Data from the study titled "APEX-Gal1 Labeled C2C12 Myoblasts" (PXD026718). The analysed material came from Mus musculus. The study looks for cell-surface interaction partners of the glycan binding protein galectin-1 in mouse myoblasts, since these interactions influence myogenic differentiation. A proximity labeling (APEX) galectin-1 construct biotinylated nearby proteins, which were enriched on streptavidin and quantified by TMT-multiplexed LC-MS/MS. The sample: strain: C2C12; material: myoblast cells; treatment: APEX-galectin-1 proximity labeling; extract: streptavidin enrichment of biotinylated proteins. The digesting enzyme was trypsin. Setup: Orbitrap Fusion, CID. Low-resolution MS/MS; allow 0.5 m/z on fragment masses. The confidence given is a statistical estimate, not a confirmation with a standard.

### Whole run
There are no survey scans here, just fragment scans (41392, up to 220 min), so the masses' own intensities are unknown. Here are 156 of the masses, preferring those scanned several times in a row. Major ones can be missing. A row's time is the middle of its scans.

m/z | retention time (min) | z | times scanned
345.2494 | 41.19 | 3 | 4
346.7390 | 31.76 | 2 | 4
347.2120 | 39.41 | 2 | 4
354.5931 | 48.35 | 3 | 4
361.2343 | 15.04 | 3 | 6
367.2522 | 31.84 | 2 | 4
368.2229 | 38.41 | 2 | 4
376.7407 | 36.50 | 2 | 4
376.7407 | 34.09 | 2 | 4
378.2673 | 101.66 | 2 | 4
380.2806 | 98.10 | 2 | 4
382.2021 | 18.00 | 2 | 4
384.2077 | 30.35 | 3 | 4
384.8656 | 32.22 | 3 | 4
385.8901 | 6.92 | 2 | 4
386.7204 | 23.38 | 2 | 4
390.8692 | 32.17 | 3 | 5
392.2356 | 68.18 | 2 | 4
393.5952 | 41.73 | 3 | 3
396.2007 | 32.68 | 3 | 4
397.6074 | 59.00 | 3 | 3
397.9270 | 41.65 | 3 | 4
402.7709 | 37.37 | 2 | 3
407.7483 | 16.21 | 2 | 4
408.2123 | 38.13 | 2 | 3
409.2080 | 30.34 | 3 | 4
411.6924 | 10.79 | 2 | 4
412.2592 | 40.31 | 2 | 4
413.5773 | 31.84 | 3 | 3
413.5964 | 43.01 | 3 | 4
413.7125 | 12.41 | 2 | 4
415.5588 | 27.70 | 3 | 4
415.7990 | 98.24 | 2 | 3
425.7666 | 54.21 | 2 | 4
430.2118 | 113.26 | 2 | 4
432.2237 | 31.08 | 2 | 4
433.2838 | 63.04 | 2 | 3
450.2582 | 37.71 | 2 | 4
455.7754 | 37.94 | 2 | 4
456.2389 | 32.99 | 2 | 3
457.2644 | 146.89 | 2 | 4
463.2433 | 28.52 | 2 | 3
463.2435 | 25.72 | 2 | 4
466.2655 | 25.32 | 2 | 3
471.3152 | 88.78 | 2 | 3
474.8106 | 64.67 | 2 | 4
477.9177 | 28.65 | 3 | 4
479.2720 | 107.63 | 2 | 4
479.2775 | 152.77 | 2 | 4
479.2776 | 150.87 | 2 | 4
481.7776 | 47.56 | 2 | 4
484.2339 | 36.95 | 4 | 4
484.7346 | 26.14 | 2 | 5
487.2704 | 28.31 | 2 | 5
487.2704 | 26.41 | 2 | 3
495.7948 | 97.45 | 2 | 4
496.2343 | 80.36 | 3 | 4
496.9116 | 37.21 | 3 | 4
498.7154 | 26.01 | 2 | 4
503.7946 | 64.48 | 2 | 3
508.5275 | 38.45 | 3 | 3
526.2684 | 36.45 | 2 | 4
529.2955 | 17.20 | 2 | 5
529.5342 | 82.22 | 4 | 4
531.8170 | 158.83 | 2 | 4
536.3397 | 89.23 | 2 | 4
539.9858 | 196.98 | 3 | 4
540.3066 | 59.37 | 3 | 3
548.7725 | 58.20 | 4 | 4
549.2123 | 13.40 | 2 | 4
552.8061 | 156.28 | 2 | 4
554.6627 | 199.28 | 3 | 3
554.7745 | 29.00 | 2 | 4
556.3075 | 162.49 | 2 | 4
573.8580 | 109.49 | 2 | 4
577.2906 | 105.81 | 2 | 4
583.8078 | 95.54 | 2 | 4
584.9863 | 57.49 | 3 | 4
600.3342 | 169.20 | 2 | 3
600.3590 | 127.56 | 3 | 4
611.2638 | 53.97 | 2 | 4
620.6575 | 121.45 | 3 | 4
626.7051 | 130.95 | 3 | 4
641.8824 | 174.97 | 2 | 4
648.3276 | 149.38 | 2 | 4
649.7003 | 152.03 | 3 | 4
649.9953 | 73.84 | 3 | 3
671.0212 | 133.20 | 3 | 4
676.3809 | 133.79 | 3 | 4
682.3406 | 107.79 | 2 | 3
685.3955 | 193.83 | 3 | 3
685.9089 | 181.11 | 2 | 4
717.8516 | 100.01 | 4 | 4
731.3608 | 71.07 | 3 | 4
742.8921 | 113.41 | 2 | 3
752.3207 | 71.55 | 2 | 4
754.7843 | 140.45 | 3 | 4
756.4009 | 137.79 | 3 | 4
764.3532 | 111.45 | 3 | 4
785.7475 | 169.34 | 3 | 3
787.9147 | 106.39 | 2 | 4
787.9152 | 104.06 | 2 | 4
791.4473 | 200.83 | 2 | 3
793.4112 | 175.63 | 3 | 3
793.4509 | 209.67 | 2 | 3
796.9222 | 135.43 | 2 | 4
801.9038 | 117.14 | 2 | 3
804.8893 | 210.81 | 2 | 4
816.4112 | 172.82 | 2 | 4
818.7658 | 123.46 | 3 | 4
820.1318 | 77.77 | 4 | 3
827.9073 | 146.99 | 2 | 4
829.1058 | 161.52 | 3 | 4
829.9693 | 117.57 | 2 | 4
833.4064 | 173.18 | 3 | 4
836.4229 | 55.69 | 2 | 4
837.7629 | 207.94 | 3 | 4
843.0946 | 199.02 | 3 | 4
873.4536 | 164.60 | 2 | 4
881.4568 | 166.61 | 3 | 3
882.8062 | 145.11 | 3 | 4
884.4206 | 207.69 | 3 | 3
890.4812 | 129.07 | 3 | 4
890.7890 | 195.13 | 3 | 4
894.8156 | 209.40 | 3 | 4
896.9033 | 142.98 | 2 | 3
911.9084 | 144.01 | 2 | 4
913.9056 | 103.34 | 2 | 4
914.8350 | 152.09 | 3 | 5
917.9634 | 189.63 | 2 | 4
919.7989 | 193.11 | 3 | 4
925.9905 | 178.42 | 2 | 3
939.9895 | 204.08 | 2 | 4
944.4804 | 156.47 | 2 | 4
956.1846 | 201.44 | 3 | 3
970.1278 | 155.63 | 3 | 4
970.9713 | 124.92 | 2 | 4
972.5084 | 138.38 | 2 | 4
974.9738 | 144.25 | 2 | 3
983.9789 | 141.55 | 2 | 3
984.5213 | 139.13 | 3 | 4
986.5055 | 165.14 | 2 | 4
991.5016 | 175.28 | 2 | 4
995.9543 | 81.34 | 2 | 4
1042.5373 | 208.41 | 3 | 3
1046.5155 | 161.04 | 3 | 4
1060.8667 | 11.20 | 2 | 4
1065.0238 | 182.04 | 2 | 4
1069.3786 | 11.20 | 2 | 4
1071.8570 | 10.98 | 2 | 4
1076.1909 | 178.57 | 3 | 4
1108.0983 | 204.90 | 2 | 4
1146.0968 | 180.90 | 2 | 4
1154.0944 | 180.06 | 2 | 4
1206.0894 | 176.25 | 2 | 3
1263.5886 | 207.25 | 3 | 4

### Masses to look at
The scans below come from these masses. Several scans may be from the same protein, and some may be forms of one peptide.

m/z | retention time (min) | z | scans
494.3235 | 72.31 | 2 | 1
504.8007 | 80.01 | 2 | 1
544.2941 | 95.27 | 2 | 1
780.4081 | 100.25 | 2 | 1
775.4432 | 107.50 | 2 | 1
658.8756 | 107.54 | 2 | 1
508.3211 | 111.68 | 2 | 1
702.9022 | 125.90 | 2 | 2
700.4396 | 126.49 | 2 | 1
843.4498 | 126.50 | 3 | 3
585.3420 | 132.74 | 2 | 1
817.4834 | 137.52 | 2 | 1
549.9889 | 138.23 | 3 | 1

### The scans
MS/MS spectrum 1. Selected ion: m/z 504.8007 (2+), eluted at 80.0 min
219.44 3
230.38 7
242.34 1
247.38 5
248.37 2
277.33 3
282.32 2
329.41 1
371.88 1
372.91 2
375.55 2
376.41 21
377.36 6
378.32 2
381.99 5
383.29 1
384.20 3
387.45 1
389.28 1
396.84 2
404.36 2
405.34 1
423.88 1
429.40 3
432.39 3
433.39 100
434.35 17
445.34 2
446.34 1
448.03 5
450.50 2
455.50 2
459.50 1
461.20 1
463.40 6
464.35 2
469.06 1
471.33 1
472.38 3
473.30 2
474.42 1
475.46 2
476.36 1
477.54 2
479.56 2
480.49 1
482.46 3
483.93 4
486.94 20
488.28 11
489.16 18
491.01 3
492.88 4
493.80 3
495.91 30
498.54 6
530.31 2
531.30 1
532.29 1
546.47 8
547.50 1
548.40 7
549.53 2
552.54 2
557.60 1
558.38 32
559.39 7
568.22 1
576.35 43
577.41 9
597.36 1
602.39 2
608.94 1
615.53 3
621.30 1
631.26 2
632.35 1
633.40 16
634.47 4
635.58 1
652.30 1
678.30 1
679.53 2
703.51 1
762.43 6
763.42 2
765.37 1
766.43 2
ID: VFESIGK[TMT6plex]
Certainty: confident, 98%
Protein: Prohibitin 1 (Phb1, P67778)
Assigned peaks: 247.38 [b2+] | 376.41 [y1+ or b3+] | 433.39 [y2+] | 434.35 [y2+ M+1] | 445.34 [b4-H2O+] | 463.40 [b4+] | 464.35 [b4+ M+1] | 495.91 [prec-H2O++] | 546.47 [y3+] | 547.50 [y3+ M+1] | 558.38 [b5-H2O+] | 559.39 [b5-H2O+ M+1] | 576.35 [b5+] | 577.41 [b5+ M+1] | 633.40 [y4+ or b6+] | 762.43 [y5+] | 763.42 [y5+ M+1]

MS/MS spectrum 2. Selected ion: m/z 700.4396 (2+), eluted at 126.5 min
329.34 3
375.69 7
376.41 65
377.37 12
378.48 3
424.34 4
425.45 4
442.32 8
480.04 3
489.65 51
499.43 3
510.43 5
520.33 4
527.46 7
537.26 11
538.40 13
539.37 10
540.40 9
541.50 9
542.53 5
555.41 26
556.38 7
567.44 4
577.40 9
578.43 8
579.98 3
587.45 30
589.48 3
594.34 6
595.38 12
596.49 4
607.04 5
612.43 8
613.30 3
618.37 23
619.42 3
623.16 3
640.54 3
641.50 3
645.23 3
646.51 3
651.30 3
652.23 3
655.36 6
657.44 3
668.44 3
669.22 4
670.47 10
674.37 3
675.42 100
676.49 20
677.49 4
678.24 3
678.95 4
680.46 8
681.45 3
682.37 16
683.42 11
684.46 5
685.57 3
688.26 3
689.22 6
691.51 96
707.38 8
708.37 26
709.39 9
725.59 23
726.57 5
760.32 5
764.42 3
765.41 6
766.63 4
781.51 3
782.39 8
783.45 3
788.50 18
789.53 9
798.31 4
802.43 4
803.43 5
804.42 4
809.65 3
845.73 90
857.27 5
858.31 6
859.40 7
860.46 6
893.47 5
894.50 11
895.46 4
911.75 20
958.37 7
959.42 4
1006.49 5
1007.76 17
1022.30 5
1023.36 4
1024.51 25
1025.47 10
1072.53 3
ID: LLTNLGLGEIK[TMT6plex]
Certainty: confident, 99%
Protein: Zinc transporter ZIP10 (Slc39a10, Q6P5F6)
Assigned peaks: 376.41 [y1+] | 377.37 [y1+ M+1] | 424.34 [b4-H2O+] | 442.32 [b4+] | 489.65 [y2+] | 537.26 [y8++ or b5-H2O+] | 538.40 [b5-NH3+] | 555.41 [b5+] | 556.38 [b5+ M+1] | 587.45 [y9++] | 595.38 [b6-NH3+] | 596.49 [b6-NH3+ M+1] | 612.43 [b6+] | 613.30 [b6+ M+1] | 618.37 [y3+] | 619.42 [y3+ M+1] | 675.42 [y4+] | 676.49 [y4+ M+1] | 691.51 [prec-H2O++] | 707.38 [b7-H2O+] | 708.37 [b7-NH3+] | 709.39 [b7-NH3+ M+1] | 725.59 [b7+] | 726.57 [b7+ M+1] | 788.50 [y5+] | 789.53 [y5+ M+1] | 845.73 [y6+] | 894.50 [b9-NH3+] | 895.46 [b9-NH3+ M+1] | 911.75 [b9+] | 1007.76 [b10-NH3+] | 1024.51 [b10+] | 1025.47 [b10+ M+1]

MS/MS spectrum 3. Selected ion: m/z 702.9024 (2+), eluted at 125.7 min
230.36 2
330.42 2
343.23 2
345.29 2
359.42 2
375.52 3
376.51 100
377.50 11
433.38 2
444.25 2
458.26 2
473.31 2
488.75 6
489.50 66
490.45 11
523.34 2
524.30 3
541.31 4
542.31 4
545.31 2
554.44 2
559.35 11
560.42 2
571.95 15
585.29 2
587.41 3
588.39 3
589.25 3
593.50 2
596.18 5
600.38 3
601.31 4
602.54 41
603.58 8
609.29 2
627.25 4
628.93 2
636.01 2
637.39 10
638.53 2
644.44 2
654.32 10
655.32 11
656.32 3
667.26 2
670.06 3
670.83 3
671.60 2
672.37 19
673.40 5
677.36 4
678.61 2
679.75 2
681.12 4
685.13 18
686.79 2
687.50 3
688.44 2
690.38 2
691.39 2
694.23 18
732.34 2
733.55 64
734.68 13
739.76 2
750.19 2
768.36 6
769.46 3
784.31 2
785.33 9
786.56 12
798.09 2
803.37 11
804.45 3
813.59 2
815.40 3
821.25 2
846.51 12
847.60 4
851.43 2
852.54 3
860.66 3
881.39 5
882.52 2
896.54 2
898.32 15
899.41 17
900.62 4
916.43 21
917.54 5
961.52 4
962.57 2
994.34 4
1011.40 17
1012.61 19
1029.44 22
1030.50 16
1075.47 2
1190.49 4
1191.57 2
ID: TLDNDIMLIK[TMT6plex]
Certainty: confident, 99%
Protein: Trypsin (P00761, Sus scrofa), a common contaminant
Assigned peaks: 376.51 [y1+] | 377.50 [y1+ M+1] | 444.25 [b4+] | 489.50 [y2+] | 490.45 [y2+ M+1] | 541.31 [b5-H2O+] | 542.31 [b5-NH3+] | 559.35 [b5+] | 560.42 [b5+ M+1] | 602.54 [y3+] | 603.58 [y3+ M+1] | 654.32 [b6-H2O+] | 655.32 [b6-NH3+] | 656.32 [b6-NH3+ M+1] | 672.37 [b6+] | 673.40 [b6+ M+1] | 694.23 [prec-H2O++] | 733.55 [y4+] | 734.68 [y4+ M+1] | 785.33 [b7-H2O+] | 803.37 [b7+] | 804.45 [b7+ M+1] | 846.51 [y5+] | 847.60 [y5+ M+1] | 898.32 [b8-H2O+] | 899.41 [b8-NH3+] | 916.43 [b8+] | 917.54 [b8+ M+1] | 961.52 [y6+] | 962.57 [y6+ M+1] | 1011.40 [b9-H2O+] | 1012.61 [b9-NH3+] | 1029.44 [b9+] | 1030.50 [b9+ M+1]

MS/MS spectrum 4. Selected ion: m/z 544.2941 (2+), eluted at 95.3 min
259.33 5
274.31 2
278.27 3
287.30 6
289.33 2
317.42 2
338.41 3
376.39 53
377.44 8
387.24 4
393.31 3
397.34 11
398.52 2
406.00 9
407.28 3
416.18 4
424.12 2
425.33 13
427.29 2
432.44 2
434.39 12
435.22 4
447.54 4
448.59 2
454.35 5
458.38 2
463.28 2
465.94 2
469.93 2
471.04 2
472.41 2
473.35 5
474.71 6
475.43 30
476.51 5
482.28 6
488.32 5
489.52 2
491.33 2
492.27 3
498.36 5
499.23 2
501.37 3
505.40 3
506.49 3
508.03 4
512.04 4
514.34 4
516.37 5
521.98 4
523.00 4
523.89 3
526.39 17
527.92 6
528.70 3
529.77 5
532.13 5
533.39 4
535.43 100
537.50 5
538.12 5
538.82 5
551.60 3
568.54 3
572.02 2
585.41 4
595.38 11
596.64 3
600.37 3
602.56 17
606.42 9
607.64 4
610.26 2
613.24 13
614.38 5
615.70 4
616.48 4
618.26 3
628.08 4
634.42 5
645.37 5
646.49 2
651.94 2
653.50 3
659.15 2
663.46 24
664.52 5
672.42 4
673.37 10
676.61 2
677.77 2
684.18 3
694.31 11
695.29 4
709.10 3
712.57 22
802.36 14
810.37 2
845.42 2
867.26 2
ID: GYGFGMVK[TMT6plex]
Certainty: confident, 99%
Protein: Non-selective voltage-gated ion channel VDAC3 (Vdac3, Q60931)
Assigned peaks: 278.27 [b3+] | 376.39 [y1+] | 377.44 [y1+ M+1] | 406.00 [y5++] | 407.28 [b4-H2O+] | 425.33 [b4+] | 434.39 [y6++] | 458.38 [y2-NH3+] | 475.43 [y2+] | 476.51 [y2+ M+1] | 482.28 [b5+] | 535.43 [prec-H2O++] | 595.38 [b6-H2O+] | 606.42 [y3+] | 613.24 [b6+] | 614.38 [b6+ M+1] | 663.46 [y4+] | 664.52 [y4+ M+1] | 694.31 [b7-H2O+] | 695.29 [b7-H2O+ M+1]

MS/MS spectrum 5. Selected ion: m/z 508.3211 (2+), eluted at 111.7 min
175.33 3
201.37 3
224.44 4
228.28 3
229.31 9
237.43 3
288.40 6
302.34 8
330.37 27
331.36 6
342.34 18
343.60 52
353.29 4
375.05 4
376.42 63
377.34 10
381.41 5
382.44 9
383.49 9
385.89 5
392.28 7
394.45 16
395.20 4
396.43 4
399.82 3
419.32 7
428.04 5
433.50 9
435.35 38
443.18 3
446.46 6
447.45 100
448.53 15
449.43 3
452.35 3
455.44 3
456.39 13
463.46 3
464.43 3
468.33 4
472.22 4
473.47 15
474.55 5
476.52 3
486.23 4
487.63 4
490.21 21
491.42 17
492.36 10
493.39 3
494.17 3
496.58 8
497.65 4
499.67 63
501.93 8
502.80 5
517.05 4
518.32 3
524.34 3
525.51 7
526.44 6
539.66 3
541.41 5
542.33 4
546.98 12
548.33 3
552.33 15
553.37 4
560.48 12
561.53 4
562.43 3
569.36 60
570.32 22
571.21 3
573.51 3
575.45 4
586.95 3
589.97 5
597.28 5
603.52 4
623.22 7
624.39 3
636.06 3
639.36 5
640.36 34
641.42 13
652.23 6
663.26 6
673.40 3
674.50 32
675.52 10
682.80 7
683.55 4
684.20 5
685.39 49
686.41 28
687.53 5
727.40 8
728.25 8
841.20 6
ID: DLINLAK[TMT6plex]
Certainty: fairly confident, 90%
Protein: rRNA 2'-O-methyltransferase fibrillarin (Fbl, P35550)
Assigned peaks: 229.31 [b2+] | 342.34 [b3+] | 376.42 [y1+] | 377.34 [y1+ M+1] | 394.45 [y5++] | 447.45 [y2+] | 448.53 [y2+ M+1] | 456.39 [b4+] | 499.67 [prec-H2O++] | 552.33 [b5-NH3+] | 553.37 [b5-NH3+ M+1] | 560.48 [y3+] | 561.53 [y3+ M+1] | 569.36 [b5+] | 570.32 [b5+ M+1] | 640.36 [b6+] | 641.42 [b6+ M+1] | 674.50 [y4+] | 675.52 [y4+ M+1]

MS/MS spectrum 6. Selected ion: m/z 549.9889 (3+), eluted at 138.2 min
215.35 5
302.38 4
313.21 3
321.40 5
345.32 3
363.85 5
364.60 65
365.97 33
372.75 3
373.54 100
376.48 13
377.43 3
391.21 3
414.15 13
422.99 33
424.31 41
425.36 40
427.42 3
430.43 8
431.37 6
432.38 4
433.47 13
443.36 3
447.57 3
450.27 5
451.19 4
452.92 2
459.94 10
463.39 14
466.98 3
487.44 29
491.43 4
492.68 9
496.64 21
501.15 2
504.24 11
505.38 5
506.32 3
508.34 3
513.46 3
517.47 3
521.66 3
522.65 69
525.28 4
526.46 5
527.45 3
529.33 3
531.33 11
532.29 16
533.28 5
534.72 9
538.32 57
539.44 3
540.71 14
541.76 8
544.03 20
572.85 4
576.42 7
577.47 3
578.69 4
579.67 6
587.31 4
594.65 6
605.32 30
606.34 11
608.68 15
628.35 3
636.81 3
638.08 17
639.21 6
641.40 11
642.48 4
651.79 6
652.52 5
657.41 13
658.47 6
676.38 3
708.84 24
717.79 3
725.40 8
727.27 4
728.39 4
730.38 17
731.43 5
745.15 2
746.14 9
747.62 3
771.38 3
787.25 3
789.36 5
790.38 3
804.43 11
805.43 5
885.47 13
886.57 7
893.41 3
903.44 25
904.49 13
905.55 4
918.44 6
ID: LTLDTIFVPNTGK[TMT6plex]
Certainty: confident, 99%
Protein: Non-selective voltage-gated ion channel VDAC3 (Vdac3, Q60931)
Assigned peaks: 373.54 [y5++] | 376.48 [y1+] | 377.43 [y1+ M+1] | 422.99 [y6++] | 433.47 [y2+] | 487.44 [y7-H2O++] | 496.64 [y7++] | 608.68 [b11++] | 657.41 [b6+] | 658.47 [b6+ M+1] | 804.43 [b7+] | 805.43 [b7+ M+1] | 903.44 [b8+] | 904.49 [b8+ M+1]

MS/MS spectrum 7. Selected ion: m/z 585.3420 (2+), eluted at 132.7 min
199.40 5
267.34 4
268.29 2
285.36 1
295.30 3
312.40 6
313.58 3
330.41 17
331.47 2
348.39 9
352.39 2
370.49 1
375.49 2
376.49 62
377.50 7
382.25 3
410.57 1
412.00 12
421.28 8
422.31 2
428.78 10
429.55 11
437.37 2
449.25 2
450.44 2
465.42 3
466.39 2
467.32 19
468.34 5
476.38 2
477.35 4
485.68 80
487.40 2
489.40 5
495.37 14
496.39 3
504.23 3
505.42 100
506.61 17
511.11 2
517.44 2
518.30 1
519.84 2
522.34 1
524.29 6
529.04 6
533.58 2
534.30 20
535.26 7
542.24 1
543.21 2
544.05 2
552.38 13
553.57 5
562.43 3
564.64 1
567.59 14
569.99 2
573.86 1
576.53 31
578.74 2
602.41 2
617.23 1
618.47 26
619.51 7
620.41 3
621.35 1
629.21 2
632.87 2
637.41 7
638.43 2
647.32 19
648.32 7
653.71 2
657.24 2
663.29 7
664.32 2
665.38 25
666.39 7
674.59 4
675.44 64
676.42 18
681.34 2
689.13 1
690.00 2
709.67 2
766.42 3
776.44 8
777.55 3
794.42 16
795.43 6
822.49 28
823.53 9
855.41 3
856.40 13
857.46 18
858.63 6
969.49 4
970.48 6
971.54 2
ID: LSFFGLEK[TMT6plex]
Certainty: confident, 99%
Protein: Zinc transporter ZIP10 (Slc39a10, Q6P5F6)
Assigned peaks: 330.41 [b3-H2O+] | 348.39 [b3+] | 376.49 [y1+] | 377.50 [y1+ M+1] | 412.00 [y5++] | 467.32 [a4+] | 477.35 [b4-H2O+] | 485.68 [y6++] | 495.37 [b4+] | 496.39 [b4+ M+1] | 505.42 [y2+] | 506.61 [y2+ M+1] | 534.30 [b5-H2O+] | 535.26 [b5-H2O+ M+1] | 552.38 [b5+] | 553.57 [b5+ M+1] | 576.53 [prec-H2O++] | 618.47 [y3+] | 619.51 [y3+ M+1] | 647.32 [b6-H2O+] | 648.32 [b6-H2O+ M+1] | 665.38 [b6+] | 666.39 [b6+ M+1] | 675.44 [y4+] | 676.42 [y4+ M+1] | 776.44 [b7-H2O+] | 777.55 [b7-H2O+ M+1] | 794.42 [b7+] | 795.43 [b7+ M+1] | 822.49 [y5+] | 823.53 [y5+ M+1]

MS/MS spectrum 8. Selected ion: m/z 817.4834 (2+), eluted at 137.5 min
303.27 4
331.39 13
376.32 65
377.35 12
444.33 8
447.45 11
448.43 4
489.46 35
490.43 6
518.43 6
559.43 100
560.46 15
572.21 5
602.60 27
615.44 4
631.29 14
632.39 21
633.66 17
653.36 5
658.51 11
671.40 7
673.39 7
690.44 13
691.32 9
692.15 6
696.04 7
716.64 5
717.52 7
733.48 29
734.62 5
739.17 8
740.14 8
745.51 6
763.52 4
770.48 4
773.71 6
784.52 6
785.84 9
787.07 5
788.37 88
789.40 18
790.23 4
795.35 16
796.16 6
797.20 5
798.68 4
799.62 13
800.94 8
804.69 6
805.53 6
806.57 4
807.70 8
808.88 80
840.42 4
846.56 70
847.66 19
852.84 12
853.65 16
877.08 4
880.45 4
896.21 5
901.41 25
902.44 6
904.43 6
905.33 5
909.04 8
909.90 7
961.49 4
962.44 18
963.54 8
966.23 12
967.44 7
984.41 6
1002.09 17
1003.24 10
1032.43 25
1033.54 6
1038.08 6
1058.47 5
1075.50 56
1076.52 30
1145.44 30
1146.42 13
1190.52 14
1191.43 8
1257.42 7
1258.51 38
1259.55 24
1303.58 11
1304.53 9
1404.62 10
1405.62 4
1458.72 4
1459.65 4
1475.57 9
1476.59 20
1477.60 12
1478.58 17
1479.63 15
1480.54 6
Against scan 3, the neutral mass is about 229.16 Da heavier. Shared peaks include that scan's y1+, y2+, y3+, y4+, y5+ and y6+. Moved by the same mass: that scan's b4+ to 673.39, b5+ to 788.37, b6+ to 901.41, b7+ to 1032.43, b8+ to 1145.44.
ID: [TMT6plex]-TLDNDIMLIK[TMT6plex]
Certainty: confident, 99%
Protein: Trypsin (P00761, Sus scrofa), a common contaminant
Assigned peaks: 303.27 [a1+] | 331.39 [b1+] | 376.32 [y1+] | 377.35 [y1+ M+1] | 444.33 [b2+] | 489.46 [y2+] | 490.43 [y2+ M+1] | 559.43 [b3+] | 560.46 [b3+ M+1] | 602.60 [y3+] | 673.39 [b4+] | 733.48 [y4+] | 734.62 [y4+ M+1] | 770.48 [b5-H2O+] | 788.37 [b5+] | 789.40 [b5+ M+1] | 808.88 [prec-H2O++] | 846.56 [y5+] | 847.66 [y5+ M+1] | 901.41 [b6+] | 902.44 [b6+ M+1] | 961.49 [y6+] | 1032.43 [b7+] | 1033.54 [b7+ M+1] | 1075.50 [y7+] | 1076.52 [y7+ M+1] | 1145.44 [b8+] | 1146.42 [b8+ M+1] | 1190.52 [y8+] | 1191.43 [y8+ M+1] | 1258.51 [b9+] | 1259.55 [b9+ M+1] | 1303.58 [y9+] | 1304.53 [y9+ M+1]

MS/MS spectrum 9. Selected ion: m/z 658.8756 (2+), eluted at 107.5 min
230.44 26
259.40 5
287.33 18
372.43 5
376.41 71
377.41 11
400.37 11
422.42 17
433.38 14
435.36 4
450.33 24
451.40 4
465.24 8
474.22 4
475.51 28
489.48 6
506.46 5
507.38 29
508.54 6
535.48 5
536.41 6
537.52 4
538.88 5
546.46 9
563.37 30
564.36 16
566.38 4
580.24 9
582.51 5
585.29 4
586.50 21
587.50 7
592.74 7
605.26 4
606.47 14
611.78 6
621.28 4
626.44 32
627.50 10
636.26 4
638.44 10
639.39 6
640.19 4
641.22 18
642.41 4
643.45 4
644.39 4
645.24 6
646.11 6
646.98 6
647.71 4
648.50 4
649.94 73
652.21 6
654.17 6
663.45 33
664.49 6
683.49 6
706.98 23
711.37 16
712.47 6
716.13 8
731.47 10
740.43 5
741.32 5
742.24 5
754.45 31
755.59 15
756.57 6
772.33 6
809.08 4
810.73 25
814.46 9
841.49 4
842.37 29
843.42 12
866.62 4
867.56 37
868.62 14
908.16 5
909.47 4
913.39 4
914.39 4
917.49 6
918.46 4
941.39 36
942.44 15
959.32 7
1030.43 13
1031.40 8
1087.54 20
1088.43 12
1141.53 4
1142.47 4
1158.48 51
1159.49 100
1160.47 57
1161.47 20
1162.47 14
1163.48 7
Against scan 4, the neutral mass is about 229.16 Da heavier. The peaks in common include scan 4's y1+, y2+, y3+ and y4+. Shifted by that mass: that scan's b3+ to 507.38, b5+ to 711.37, b6+ to 842.37.
ID: [TMT6plex]-GYGFGMVK[TMT6plex]
Certainty: confident, 99%
Protein: Non-selective voltage-gated ion channel VDAC3 (Vdac3, Q60931)
Assigned peaks: 259.40 [a1+] | 287.33 [b1+] | 376.41 [y1+] | 377.41 [y1+ M+1] | 422.42 [a2+] | 450.33 [b2+] | 451.40 [b2+ M+1] | 475.51 [y2+] | 489.48 [b3-H2O+] | 507.38 [b3+] | 508.54 [b3+ M+1] | 606.47 [y3+] | 649.94 [prec-H2O++] | 663.45 [y4+] | 664.49 [y4+ M+1] | 711.37 [b5+] | 712.47 [b5+ M+1] | 810.73 [y5+] | 814.46 [a6+] | 842.37 [b6+] | 843.42 [b6+ M+1] | 867.56 [y6+] | 868.62 [y6+ M+1] | 941.39 [b7+] | 942.44 [b7+ M+1] | 1030.43 [y7+] | 1031.40 [y7+ M+1]

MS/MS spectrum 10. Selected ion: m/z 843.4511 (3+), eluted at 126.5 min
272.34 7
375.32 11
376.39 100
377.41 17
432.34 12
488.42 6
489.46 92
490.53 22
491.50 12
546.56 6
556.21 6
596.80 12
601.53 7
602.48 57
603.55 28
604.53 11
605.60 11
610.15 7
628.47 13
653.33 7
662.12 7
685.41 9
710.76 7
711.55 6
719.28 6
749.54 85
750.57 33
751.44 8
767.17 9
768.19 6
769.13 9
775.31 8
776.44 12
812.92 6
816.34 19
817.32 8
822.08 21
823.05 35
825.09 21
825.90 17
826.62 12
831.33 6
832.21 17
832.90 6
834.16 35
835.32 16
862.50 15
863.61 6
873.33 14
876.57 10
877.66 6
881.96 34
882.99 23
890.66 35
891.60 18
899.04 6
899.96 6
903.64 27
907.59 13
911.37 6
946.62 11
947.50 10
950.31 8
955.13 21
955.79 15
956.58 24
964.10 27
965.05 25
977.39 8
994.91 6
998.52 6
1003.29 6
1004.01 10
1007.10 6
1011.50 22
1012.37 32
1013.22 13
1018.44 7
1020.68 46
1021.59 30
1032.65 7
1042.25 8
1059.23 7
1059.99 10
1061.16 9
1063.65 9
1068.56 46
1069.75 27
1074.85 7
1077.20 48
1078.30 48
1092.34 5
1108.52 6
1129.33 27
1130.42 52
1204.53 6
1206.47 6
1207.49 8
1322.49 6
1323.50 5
Compared with scan 8, this peptide measures about 894.38 Da heavier. Recurring here: scan 8's y1+, y2+ and y3+.
ID: IITHPNFNGNTLDNDIM[Oxidation]LIK[TMT6plex]
Certainty: confident, 99%
Protein: Trypsin (P00761, Sus scrofa), a common contaminant
Assigned peaks: 375.32 [y4++] | 376.39 [y1+] | 377.41 [y1+ M+1] | 489.46 [y2+] | 490.53 [y2+ M+1] | 602.48 [y3+] | 603.55 [y3+ M+1] | 605.60 [b11++] | 662.12 [b12++] | 749.54 [y4+] | 750.57 [y4+ M+1] | 776.44 [b14++] | 825.09 [b15-H2O++] | 834.16 [b15++] | 862.50 [y5+] | 863.61 [y5+ M+1] | 890.66 [b16++] | 955.13 [b17-H2O++] | 964.10 [b17++] | 1011.50 [b18-H2O++] | 1020.68 [b18++] | 1032.65 [y16++] | 1077.20 [b19++] | 1108.52 [b10+]

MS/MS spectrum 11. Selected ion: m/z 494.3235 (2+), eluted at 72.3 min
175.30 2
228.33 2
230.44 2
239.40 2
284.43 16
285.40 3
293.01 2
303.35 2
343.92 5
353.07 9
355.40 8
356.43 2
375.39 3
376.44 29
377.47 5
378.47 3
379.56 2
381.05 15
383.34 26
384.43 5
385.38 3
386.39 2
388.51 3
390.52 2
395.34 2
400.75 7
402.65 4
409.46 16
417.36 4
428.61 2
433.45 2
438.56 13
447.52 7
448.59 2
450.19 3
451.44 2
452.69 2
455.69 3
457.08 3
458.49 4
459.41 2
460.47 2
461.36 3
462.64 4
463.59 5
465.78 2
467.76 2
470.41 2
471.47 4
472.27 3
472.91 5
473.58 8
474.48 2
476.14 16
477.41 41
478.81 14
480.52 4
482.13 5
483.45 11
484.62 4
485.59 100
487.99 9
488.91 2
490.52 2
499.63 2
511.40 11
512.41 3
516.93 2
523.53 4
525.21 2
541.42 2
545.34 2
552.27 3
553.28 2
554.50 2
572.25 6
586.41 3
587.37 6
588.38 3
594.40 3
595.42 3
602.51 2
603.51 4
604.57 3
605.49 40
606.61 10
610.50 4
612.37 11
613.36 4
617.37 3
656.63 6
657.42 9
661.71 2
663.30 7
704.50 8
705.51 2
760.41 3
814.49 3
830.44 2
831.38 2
ID: GILVQTK[TMT6plex]
Certainty: confident, 99%
Protein: Histone H1.2 (H1-2, P15864)
Assigned peaks: 284.43 [b3+] | 353.07 [y4++] | 376.44 [y1+] | 377.47 [y1+ M+1] | 383.34 [b4+] | 384.43 [b4+ M+1] | 409.46 [y5++] | 477.41 [y2+] | 483.45 [a5+] | 485.59 [prec-H2O++] | 511.40 [b5+] | 512.41 [b5+ M+1] | 594.40 [b6-H2O+] | 605.49 [y3+] | 606.61 [y3+ M+1] | 612.37 [b6+] | 613.36 [b6+ M+1] | 704.50 [y4+] | 705.51 [y4+ M+1]

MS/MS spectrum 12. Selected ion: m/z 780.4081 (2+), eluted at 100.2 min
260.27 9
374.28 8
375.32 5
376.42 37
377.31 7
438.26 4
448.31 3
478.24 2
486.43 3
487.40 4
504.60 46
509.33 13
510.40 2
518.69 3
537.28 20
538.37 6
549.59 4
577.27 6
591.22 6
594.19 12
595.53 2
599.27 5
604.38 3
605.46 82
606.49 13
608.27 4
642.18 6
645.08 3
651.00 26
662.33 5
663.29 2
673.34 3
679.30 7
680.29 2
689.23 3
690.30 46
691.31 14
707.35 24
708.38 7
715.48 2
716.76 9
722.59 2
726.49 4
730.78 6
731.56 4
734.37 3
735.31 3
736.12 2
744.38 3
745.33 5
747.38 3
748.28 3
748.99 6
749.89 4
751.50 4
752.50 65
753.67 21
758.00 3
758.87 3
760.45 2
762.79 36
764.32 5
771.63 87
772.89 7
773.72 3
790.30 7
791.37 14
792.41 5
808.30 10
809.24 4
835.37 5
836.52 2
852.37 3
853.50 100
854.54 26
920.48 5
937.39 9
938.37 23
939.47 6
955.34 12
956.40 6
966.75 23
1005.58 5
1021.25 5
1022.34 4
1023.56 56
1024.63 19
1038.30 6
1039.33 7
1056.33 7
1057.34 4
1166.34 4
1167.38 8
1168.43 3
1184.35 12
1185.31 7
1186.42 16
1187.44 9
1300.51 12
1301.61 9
ID: VC[Carbamidomethyl]NYGLTFTQK[TMT6plex]
Certainty: confident, 99%
Protein: Non-selective voltage-gated ion channel VDAC3 (Vdac3, Q60931)
Assigned peaks: 260.27 [b2+] | 374.28 [b3+] | 376.42 [y1+] | 377.31 [y1+ M+1] | 486.43 [y2-H2O+] | 487.40 [y2-NH3+] | 504.60 [y2+] | 509.33 [a4+] | 537.28 [b4+] | 538.37 [b4+ M+1] | 577.27 [b5-NH3+] | 594.19 [b5+] | 605.46 [y3+] | 606.49 [y3+ M+1] | 651.00 [y9++] | 690.30 [b6-NH3+] | 691.31 [b6-NH3+ M+1] | 707.35 [b6+] | 708.38 [b6+ M+1] | 752.50 [y4+] | 753.67 [y4+ M+1] | 771.63 [prec-H2O++] | 790.30 [b7-H2O+] | 791.37 [b7-NH3+] | 792.41 [b7-NH3+ M+1] | 808.30 [b7+] | 809.24 [b7+ M+1] | 853.50 [y5+] | 854.54 [y5+ M+1] | 937.39 [b8-H2O+] | 938.37 [b8-NH3+] | 939.47 [b8-NH3+ M+1] | 955.34 [b8+] | 956.40 [b8+ M+1] | 966.75 [y6+] | 1005.58 [y7-H2O+] | 1023.56 [y7+] | 1024.63 [y7+ M+1] | 1184.35 [b10+] | 1185.31 [b10+ M+1] | 1300.51 [y9+] | 1301.61 [y9+ M+1]

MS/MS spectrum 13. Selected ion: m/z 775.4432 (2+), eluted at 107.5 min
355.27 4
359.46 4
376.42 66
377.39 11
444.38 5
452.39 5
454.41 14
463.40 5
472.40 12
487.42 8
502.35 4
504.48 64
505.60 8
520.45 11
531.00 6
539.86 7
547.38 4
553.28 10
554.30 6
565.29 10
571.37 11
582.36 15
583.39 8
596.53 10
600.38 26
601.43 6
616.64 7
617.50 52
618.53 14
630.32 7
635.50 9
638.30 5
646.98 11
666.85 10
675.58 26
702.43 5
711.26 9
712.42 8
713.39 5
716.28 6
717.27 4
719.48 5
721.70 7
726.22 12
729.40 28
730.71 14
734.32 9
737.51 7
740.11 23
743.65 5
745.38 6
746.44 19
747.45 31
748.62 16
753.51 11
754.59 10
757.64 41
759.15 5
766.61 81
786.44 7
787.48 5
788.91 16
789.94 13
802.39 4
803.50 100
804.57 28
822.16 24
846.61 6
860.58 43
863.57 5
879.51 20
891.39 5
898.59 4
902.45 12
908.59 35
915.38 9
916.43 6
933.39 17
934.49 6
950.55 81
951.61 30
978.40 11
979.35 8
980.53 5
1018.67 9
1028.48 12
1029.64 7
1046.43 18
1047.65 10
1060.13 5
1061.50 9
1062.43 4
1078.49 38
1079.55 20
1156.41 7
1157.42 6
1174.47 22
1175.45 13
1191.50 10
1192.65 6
ID: VTGTLQFGELQK[TMT6plex]
Certainty: confident, 99%
Protein: Chondroitin sulfate proteoglycan 4 (Cspg4, Q8VHY0)
Assigned peaks: 376.42 [y1+] | 377.39 [y1+ M+1] | 444.38 [a5+] | 454.41 [b5-H2O+] | 472.40 [b5+] | 487.42 [y2-NH3+] | 504.48 [y2+] | 505.60 [y2+ M+1] | 539.86 [y7++] | 582.36 [b6-H2O+] | 596.53 [y8++] | 600.38 [b6+] | 601.43 [b6+ M+1] | 617.50 [y3+] | 618.53 [y3+ M+1] | 646.98 [y9++] | 675.58 [y10++] | 726.22 [y11++] | 729.40 [b7-H2O+ or y4-NH3+] | 746.44 [y4+] | 747.45 [b7+] | 748.62 [b7+ M+1] | 766.61 [prec-H2O++] | 803.50 [y5+] | 915.38 [b9-H2O+] | 933.39 [b9+] | 934.49 [b9+ M+1] | 950.55 [y6+] | 951.61 [y6+ M+1] | 1028.48 [b10-H2O+] | 1046.43 [b10+] | 1078.49 [y7+] | 1079.55 [y7+ M+1] | 1174.47 [b11+] | 1175.45 [b11+ M+1]

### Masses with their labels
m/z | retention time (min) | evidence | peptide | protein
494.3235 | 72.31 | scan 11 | GILVQTK[TMT6plex] | H1-2
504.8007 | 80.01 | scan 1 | VFESIGK[TMT6plex] | Phb1
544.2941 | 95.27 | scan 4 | GYGFGMVK[TMT6plex] | Vdac3
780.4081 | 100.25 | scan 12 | VC[Carbamidomethyl]NYGLTFTQK[TMT6plex] | Vdac3
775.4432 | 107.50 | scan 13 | VTGTLQFGELQK[TMT6plex] | Cspg4
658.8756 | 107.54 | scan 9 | [TMT6plex]-GYGFGMVK[TMT6plex] | Vdac3
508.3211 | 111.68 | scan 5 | DLINLAK[TMT6plex] | Fbl
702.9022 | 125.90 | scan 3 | TLDNDIMLIK[TMT6plex] | Trypsin (P00761) of Sus scrofa, a contaminant
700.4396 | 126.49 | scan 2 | LLTNLGLGEIK[TMT6plex] | Slc39a10
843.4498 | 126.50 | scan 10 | IITHPNFNGNTLDNDIM[Oxidation]LIK[TMT6plex] | Trypsin (P00761) of Sus scrofa, a contaminant
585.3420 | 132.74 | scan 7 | LSFFGLEK[TMT6plex] | Slc39a10
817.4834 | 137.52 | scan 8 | [TMT6plex]-TLDNDIMLIK[TMT6plex] | Trypsin (P00761) of Sus scrofa, a contaminant
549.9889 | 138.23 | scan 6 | LTLDTIFVPNTGK[TMT6plex] | Vdac3

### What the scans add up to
- Scans 2 and 7: 2 peptides of Zinc transporter ZIP10 (Slc39a10, Q6P5F6). These scans cover residues 77-95 of its 833 residues.
- Scans 3, 8 and 10: 2 peptides of Trypsin (P00761, Sus scrofa), a common contaminant. These scans cover residues 78-97 of its 231 residues.
- Scans 4, 6, 9 and 12: 3 peptides of Non-selective voltage-gated ion channel VDAC3 (Vdac3, Q60931). These scans cover residues 21-28, 64-74 and 97-109 of its 283 residues.